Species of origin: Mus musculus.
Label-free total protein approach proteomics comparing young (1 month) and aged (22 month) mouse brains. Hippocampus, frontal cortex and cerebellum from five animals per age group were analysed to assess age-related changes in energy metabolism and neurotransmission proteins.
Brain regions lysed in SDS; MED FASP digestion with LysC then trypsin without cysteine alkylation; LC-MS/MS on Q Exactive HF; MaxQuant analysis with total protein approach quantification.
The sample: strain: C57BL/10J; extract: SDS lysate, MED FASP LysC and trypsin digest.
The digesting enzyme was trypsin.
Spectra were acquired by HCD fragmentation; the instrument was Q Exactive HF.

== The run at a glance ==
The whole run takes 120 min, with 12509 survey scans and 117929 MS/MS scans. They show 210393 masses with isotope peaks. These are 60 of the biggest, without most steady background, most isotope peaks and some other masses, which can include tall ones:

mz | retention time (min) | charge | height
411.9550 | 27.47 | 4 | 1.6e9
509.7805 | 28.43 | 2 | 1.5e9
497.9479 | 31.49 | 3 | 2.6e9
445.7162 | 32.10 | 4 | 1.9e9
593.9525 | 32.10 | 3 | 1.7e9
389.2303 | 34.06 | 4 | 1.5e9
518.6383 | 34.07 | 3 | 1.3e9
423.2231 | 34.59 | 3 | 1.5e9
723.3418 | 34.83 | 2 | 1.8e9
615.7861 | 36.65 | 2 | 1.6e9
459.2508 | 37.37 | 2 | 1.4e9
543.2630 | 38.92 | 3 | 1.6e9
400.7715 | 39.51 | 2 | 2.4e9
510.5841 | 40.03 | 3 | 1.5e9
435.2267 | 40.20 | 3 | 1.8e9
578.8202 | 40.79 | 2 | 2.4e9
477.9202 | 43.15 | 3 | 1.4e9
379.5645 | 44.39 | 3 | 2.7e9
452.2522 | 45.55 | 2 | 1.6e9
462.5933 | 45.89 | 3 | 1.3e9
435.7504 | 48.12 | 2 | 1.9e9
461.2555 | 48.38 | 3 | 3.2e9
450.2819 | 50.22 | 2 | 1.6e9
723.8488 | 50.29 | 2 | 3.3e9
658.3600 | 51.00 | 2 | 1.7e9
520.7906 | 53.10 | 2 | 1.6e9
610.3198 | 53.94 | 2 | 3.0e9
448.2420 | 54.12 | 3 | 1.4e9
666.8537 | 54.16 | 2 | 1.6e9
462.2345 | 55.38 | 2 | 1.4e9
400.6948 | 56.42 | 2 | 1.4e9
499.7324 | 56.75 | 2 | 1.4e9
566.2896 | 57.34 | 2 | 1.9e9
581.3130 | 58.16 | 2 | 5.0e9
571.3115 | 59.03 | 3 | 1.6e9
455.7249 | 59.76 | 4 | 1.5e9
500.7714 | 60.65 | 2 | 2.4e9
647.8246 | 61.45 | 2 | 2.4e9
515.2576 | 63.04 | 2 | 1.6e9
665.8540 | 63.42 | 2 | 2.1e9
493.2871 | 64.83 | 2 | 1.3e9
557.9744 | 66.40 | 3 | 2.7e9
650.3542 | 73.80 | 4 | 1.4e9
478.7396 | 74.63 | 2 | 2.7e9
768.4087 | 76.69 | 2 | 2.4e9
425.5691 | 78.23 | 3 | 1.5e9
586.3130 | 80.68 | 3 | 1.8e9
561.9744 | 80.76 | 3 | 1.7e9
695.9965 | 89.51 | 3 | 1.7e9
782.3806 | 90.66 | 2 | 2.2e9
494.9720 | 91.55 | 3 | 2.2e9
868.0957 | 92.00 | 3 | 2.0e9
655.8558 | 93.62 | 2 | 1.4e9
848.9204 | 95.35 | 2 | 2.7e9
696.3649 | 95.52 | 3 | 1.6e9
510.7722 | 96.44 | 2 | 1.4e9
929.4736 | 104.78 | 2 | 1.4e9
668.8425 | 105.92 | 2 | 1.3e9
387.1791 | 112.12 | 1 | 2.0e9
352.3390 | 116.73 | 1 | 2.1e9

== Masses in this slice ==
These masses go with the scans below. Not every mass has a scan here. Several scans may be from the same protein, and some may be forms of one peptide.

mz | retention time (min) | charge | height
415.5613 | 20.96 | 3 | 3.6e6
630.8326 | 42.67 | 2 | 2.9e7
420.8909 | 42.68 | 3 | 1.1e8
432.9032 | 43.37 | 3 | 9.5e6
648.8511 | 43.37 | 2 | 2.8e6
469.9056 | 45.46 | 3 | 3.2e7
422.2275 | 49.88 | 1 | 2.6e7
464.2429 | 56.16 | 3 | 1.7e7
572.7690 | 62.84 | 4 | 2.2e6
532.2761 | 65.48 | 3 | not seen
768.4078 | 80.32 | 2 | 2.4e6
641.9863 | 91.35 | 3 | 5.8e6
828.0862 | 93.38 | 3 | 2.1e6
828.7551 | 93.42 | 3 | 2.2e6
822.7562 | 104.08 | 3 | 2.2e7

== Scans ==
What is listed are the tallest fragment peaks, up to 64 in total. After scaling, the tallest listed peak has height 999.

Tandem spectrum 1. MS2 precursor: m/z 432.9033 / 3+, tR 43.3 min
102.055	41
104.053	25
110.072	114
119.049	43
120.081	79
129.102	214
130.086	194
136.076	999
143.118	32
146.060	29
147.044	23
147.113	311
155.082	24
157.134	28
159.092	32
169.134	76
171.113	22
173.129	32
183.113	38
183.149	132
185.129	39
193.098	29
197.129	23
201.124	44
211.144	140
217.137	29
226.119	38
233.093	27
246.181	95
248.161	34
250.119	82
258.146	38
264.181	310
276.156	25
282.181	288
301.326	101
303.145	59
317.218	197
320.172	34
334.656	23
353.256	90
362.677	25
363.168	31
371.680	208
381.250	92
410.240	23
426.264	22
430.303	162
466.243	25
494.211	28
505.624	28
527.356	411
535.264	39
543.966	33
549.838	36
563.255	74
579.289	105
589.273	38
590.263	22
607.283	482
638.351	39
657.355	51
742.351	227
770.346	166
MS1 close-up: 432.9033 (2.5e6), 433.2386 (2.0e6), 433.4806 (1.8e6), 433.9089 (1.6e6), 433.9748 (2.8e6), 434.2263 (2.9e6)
Candidate peptides:
* YRETGYPLAVK - 99%
Interpreted peaks:
imm E: 102.055
y1-H2O: 129.102
y1-NH3: 130.086
imm Y: 136.076
int. AV-CO: 143.118
y1: 147.113
int. LA-CO: 157.134
int. AV: 171.113
int. PL-CO: 183.149
int. LA: 185.129
int. PL: 211.144
y2: 246.181
y5²⁺: 264.181
int. PLA: 282.181
b2-NH3: 303.145
y3: 317.218
b2: 320.172
int. PLAV: 381.250
y4: 430.303
y5: 527.356
a5: 579.289
b5-H2O: 589.273
b5-NH3: 590.263
b5: 607.283
a6: 742.351
b6: 770.346

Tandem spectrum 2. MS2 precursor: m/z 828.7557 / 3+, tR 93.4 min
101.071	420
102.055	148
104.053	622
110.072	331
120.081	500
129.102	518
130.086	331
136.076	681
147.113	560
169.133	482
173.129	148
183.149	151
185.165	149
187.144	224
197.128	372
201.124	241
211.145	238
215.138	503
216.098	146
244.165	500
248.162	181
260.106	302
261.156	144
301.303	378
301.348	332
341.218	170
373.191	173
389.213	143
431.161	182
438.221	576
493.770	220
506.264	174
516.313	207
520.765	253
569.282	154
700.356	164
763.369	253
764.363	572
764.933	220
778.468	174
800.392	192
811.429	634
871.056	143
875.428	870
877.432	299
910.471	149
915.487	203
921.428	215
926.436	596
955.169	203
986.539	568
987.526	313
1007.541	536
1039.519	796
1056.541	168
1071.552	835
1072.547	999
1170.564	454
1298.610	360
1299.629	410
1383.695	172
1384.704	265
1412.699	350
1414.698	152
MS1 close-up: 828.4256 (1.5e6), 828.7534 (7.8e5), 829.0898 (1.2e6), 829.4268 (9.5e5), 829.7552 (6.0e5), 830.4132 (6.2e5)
Candidate peptides:
* YTQRVDYIMQLPVPM[Oxidation]DAALNK selected as M+2 - 90%
* YTQRVDYIMQLPVP[Oxidation]MDAALNK selected as M+2 - 5%
The fragments leave the site open.
Interpreted peaks for the leading candidate:
imm Q: 101.071
imm M: 104.053
y1-H2O: 129.102
y1-NH3: 130.086
imm Y: 136.076
y1: 147.113
y2: 261.156
b6-H2O²⁺: 373.191
int. PM[Oxidation]DA: 431.161
y8²⁺: 438.221
y5: 516.313
b6: 763.369
y8-CH4SO: 811.429
y8: 875.428
b7: 926.436
b8: 1039.519
y10: 1071.552
y10 13C: 1072.547
b9: 1170.564
b10: 1298.610

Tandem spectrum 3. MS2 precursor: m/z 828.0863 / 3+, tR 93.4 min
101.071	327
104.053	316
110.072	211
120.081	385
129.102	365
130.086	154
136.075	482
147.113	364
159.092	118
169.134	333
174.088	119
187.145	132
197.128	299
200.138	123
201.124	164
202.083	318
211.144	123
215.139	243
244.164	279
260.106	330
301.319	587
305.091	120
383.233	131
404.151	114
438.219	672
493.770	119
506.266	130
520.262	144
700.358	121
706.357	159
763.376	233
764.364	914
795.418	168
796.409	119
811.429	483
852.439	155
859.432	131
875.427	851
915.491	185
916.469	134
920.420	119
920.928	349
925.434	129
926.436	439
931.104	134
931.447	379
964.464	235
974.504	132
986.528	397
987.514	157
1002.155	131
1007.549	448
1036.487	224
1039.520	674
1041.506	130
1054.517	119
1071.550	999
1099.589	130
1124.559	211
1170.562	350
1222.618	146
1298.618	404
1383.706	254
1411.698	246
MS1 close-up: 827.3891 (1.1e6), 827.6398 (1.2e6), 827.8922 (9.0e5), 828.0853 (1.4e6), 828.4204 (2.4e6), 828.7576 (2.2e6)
Candidate peptides:
* YTQRVDYIMQLPVPM[Oxidation]DAALNK - 90%
Interpreted peaks:
imm Q: 101.071
imm M: 104.053
y1-H2O: 129.102
y1-NH3: 130.086
imm Y: 136.075
y1: 147.113
y8²⁺: 438.219
b8²⁺: 520.262
b11²⁺: 706.357
b6: 763.376
b13-H2O²⁺: 795.418
y8-CH4SO: 811.429
y8: 875.427
b7: 926.436
y9: 974.504
y10-CH4SO: 1007.549
b8: 1039.520
y10-NH3: 1054.517
y10: 1071.550
b9: 1170.562
b10: 1298.618
a11: 1383.706
b11: 1411.698

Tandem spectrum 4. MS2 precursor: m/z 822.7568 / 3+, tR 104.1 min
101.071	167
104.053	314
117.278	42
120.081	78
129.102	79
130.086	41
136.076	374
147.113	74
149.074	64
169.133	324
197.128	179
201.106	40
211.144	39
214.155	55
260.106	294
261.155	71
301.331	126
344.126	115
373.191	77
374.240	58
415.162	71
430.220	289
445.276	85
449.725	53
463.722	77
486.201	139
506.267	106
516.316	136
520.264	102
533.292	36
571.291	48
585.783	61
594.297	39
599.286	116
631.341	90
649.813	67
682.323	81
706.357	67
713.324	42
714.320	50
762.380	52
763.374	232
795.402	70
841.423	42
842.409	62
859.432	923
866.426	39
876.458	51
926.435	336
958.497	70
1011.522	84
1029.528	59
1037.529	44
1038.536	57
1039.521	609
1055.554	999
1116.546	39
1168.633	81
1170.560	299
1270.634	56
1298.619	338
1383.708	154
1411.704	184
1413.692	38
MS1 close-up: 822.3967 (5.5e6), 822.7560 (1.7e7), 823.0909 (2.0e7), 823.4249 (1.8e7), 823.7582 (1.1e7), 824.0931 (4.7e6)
Against scan 3, this peptide measures about 15.99 Da lighter. The peaks in common include scan 3's b7, b8, b8²⁺, b9, b10, b11, b11²⁺ and y1. Moved by the same mass, divided by the ion's charge: that scan's y8 to 859.432, y8²⁺ to 430.220, y9 to 958.497, y10 to 1055.554.
Candidate peptides:
* YTQRVDYIMQLPVPMDAALNK - 99%
Interpreted peaks:
imm Q: 101.071
imm M: 104.053
y1-H2O: 129.102
y1-NH3: 130.086
imm Y: 136.076
y1: 147.113
int. PV-CO: 169.133
int. PV: 197.128
int. LP: 211.144
int. MQ: 260.106
y2: 261.155
int. PMD: 344.126
int. IMQ: 373.191
y3: 374.240
int. PMDA: 415.162
y8²⁺: 430.220
y4: 445.276
b7²⁺: 463.722
int. PMDAA: 486.201
y5: 516.316
b8²⁺: 520.264
b9²⁺: 585.783
int. PMDAAL: 599.286
y6: 631.341
b10²⁺: 649.813
b11²⁺: 706.357
y7: 762.380
b6: 763.374
y8-H2O: 841.423
y8-NH3: 842.409
y8: 859.432
b7: 926.435
y9: 958.497
a8: 1011.522
y10-NH3: 1038.536
b8: 1039.521
y10: 1055.554
y11: 1168.633
b9: 1170.560
b10: 1298.619
a11: 1383.708
b11: 1411.704

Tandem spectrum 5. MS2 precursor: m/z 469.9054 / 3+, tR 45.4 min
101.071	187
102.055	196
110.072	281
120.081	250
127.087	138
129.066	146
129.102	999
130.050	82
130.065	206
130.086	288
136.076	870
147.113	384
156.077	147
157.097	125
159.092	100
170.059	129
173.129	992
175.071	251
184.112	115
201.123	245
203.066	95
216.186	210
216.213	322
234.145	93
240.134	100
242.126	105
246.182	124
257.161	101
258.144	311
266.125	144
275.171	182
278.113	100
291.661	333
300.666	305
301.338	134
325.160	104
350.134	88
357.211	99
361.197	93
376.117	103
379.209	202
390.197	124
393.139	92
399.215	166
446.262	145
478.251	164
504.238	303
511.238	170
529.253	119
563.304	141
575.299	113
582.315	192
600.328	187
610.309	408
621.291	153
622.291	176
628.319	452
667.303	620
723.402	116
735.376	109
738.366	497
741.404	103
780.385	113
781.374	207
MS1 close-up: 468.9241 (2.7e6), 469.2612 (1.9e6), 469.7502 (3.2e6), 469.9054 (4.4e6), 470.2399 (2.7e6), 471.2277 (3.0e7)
Candidate peptides:
* EGRWVIYNDQK - 99%
Interpreted peaks:
imm Q: 101.071
a1: 102.055
y1-H2O: 129.102
y1-NH3: 130.086
imm Y: 136.076
y1: 147.113
imm W: 159.092
y2-H2O: 257.161
y2-NH3: 258.144
y2: 275.171
b3-H2O: 325.160
y3: 390.197
int. YND: 393.139
y4: 504.238
b4-H2O: 511.238
b4: 529.253
a5: 600.328
b5-H2O: 610.309
b10-H2O²⁺: 622.291
b5: 628.319
y5: 667.303
b6: 741.404
y6: 780.385

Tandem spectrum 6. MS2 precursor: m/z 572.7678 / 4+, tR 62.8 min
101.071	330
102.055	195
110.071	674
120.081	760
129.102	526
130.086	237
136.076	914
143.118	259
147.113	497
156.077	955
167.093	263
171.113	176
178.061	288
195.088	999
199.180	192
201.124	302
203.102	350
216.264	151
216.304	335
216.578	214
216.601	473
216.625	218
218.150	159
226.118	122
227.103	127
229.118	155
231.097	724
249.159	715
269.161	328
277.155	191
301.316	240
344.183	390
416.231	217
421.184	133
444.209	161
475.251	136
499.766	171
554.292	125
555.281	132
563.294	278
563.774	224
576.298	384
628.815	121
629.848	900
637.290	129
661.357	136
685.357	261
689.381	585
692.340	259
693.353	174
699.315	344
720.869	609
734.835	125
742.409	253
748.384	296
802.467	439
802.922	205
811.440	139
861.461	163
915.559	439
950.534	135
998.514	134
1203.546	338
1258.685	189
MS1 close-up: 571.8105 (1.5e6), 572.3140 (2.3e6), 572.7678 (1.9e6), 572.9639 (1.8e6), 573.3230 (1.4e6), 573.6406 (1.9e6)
Candidate peptides:
* GHPEFSTNRQQDAQEFFLH - 99%
Interpreted peaks:
imm Q: 101.071
imm E: 102.055
imm H: 110.071
imm F: 120.081
y1: 156.077
a2: 167.093
b2: 195.088
y2: 269.161
y3: 416.231
b4: 421.184
y4: 563.294
y5: 692.340
b12²⁺: 699.315
b13²⁺: 734.835

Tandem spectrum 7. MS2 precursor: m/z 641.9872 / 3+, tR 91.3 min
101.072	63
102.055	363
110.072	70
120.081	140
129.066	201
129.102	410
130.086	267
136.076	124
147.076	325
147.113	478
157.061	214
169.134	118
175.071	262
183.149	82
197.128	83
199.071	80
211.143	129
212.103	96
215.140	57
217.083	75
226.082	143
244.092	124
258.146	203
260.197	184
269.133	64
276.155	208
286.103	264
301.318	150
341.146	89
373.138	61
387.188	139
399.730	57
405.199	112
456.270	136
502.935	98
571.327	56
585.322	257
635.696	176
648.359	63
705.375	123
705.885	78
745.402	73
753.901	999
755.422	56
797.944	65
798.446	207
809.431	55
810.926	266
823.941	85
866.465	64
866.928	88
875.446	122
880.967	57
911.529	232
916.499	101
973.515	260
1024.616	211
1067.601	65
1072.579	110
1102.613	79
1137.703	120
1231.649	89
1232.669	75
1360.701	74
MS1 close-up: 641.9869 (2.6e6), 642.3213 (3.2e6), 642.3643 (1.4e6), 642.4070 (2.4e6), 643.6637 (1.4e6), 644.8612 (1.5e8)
Candidate peptides:
* SSENPNEVFRFLVEEK - 99%
Interpreted peaks:
imm E: 102.055
imm F: 120.081
y1-H2O: 129.102
y1-NH3: 130.086
a2: 147.076
y1: 147.113
b2-H2O: 157.061
b2: 175.071
int. SE-H2O: 199.071
int. NP: 212.103
int. SE: 217.083
int. EN-H2O: 226.082
int. EN: 244.092
y2-H2O: 258.146
y2: 276.155
b3-H2O: 286.103
int. ENP: 341.146
y3-H2O: 387.188
y3: 405.199
y10²⁺: 648.359
y11²⁺: 705.375
y12²⁺: 753.901
y13²⁺: 810.926
y14-NH3²⁺: 866.928
y14²⁺: 875.446
y8: 1067.601

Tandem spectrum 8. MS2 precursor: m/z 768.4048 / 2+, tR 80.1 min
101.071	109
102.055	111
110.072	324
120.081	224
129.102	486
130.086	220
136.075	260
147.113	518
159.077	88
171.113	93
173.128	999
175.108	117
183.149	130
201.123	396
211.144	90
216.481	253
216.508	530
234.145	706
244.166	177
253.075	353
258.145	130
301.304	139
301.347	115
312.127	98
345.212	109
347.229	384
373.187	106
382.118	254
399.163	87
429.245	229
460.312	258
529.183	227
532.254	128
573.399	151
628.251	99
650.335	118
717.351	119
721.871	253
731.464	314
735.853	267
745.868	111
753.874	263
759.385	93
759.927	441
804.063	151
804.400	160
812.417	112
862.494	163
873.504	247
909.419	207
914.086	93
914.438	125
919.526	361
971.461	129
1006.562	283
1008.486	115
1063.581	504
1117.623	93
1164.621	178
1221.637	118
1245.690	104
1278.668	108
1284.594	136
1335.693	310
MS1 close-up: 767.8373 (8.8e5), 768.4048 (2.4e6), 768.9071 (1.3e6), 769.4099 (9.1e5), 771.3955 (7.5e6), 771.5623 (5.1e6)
Candidate peptides:
* KEGRWVIYNDQK - 45%
* SARNTSTQNSKITK - 10%
* something else - 45%
More than one peptide fits the precursor and some of the fragments.
Interpreted peaks for the leading candidate:
imm Q: 101.071
imm E: 102.055
y1-H2O: 129.102
y1-NH3: 130.086
imm Y: 136.075
y1: 147.113
b2: 258.145
precursor-H2O²⁺: 759.385
y9: 1221.637
y10: 1278.668

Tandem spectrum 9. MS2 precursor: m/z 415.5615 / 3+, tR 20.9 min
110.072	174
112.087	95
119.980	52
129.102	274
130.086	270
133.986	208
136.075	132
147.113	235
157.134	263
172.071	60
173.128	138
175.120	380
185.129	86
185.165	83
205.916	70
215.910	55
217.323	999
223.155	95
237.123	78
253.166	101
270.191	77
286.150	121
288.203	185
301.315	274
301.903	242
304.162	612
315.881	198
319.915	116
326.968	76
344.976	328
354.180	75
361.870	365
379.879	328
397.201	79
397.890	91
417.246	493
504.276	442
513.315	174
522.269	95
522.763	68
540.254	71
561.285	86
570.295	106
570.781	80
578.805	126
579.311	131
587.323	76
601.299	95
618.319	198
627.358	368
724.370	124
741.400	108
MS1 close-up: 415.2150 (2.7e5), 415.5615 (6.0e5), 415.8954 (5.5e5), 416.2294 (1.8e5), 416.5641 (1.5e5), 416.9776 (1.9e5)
Candidate peptides:
* ALRATNNSLER - 99%
Interpreted peaks:
imm R-NH3: 112.087
a2: 157.134
y1: 175.120
b2: 185.129
y2-H2O: 286.150
y2: 304.162
y3: 417.246
y4: 504.276
b5: 513.315
y9-NH3²⁺: 522.269
y10-NH3²⁺: 578.805
y10-NH3²⁺ 13C: 579.311
y10²⁺: 587.323
y5-NH3: 601.299
y5: 618.319
b6: 627.358
b7-NH3: 724.370
b7: 741.400

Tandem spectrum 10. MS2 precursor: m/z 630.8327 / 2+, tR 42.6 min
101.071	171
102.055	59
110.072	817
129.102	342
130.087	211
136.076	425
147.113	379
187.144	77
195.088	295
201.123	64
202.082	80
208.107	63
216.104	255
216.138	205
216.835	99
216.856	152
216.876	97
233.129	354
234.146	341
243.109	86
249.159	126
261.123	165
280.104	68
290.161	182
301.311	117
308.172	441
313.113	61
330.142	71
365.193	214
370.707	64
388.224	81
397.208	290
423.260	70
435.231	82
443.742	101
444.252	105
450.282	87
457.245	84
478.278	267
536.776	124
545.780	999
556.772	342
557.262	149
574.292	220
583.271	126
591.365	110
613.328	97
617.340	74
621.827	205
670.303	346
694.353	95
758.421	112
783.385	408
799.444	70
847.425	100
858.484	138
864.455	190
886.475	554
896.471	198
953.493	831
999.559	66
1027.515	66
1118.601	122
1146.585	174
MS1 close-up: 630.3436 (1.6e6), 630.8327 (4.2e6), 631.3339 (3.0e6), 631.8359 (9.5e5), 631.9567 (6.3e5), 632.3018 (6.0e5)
Candidate peptides:
* LGHGLLSGEYSK - 99%
Interpreted peaks:
imm E: 102.055
imm H: 110.072
y1-H2O: 129.102
y1-NH3: 130.087
imm Y: 136.076
y1: 147.113
int. GH: 195.088
int. LS: 201.123
y2: 234.146
b3-H2O: 290.161
b3: 308.172
b4: 365.193
y3: 397.208
a5: 450.282
b5: 478.278
y10-H2O²⁺: 536.776
y10²⁺: 545.780
y11²⁺: 574.292
y5: 583.271
b6: 591.365
precursor-H2O²⁺: 621.827
y6: 670.303
y7: 783.385
b9: 864.455
y8: 896.471
y9: 953.493
b10: 1027.515

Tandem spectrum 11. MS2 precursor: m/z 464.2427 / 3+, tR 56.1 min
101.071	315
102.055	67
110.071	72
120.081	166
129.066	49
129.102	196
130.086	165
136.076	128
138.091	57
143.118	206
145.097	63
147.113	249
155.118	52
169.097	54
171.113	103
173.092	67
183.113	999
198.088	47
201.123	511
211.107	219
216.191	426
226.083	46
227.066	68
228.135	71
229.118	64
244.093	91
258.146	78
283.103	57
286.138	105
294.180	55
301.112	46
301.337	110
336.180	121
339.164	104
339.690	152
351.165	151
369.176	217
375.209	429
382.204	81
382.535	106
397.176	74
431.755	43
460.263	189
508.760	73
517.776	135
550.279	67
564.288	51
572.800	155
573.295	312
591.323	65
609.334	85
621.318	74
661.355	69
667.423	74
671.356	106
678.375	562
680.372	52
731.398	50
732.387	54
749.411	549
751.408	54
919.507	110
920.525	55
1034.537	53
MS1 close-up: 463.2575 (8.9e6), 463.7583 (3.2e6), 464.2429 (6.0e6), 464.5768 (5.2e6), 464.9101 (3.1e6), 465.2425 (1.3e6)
Candidate peptides:
* EVQDGIAPRMFK - 99%
Interpreted peaks:
imm Q: 101.071
a1: 102.055
imm F: 120.081
y1-H2O: 129.102
y1-NH3: 130.086
int. GI-CO: 143.118
y1: 147.113
int. AP: 169.097
int. GI: 171.113
a2: 201.123
b2-H2O: 211.107
int. VQ: 228.135
b2: 229.118
int. QD: 244.093
int. DGI: 286.138
y2: 294.180
int. QDG: 301.112
b3-H2O: 339.164
y5²⁺: 339.690
y6²⁺: 375.209
y7²⁺: 431.755
y8²⁺: 460.263
y9²⁺: 517.776
y10-H2O²⁺: 572.800
y10-NH3²⁺: 573.295
y5: 678.375
y6-NH3: 732.387
y6: 749.411
y9: 1034.537

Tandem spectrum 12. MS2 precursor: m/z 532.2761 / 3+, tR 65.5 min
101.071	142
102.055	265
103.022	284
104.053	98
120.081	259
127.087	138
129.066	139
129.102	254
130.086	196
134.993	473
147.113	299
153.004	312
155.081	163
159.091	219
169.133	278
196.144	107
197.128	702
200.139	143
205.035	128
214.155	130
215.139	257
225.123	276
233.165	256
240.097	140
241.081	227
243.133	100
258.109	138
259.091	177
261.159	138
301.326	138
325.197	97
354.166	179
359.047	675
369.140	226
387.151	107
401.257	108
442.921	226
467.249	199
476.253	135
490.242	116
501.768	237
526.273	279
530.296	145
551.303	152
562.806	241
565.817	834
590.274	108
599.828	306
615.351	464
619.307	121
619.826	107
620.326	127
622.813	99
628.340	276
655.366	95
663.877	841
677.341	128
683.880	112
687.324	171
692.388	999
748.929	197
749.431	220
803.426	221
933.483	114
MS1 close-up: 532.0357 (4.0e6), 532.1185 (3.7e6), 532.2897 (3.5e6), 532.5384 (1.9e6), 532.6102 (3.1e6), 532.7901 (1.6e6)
Candidate peptides:
* QLDNPARIPPCGWK - 90%
Interpreted peaks:
a1: 101.071
y1-H2O: 129.102
y1-NH3: 130.086
y1: 147.113
imm W: 159.091
a2: 214.155
b2-NH3: 225.123
precursor-H2O³⁺: 526.273
y10²⁺: 562.806
y5: 590.274
y11²⁺: 619.826
y11²⁺ 13C: 620.326
b12-H2O²⁺: 622.813
y12²⁺: 677.341
y6: 687.324

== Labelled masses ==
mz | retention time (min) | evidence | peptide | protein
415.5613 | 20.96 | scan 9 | ALRATNNSLER | Usp5
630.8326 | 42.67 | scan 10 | LGHGLLSGEYSK | Usp5
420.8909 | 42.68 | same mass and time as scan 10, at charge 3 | LGHGLLSGEYSK | Usp5
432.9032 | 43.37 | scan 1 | YRETGYPLAVK | Usp5
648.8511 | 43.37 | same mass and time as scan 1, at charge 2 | YRETGYPLAVK | Usp5
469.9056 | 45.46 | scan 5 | EGRWVIYNDQK | Usp5
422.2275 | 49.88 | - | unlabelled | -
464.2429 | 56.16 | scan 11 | EVQDGIAPRMFK | Usp5
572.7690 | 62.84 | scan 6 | GHPEFSTNRQQDAQEFFLH | Usp5
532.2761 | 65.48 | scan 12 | QLDNPARIPPCGWK | Usp5
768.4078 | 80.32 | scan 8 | KEGRWVIYNDQK (only a guess) | Usp5, if the peptide is right
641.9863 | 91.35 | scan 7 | SSENPNEVFRFLVEEK | Usp5
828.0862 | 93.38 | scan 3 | YTQRVDYIMQLPVPM[Oxidation]DAALNK | Usp5
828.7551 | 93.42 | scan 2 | YTQRVDYIMQLPVPM[Oxidation]DAALNK selected as M+2 (site uncertain) | Usp5
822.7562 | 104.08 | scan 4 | YTQRVDYIMQLPVPMDAALNK | Usp5

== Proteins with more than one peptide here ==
- Scans 1, 2, 3, 4, 5, 6, 7, 9, 10, 11 and 12: 9 peptides of Ubiquitin carboxyl-terminal hydrolase 5 (Usp5, P56399). These scans cover residues 185-198, 237-247, 380-391, 407-418, 424-442, 453-468, 479-499, 744-754 and 826-836 of its 858 residues. Scan 8 may belong here too.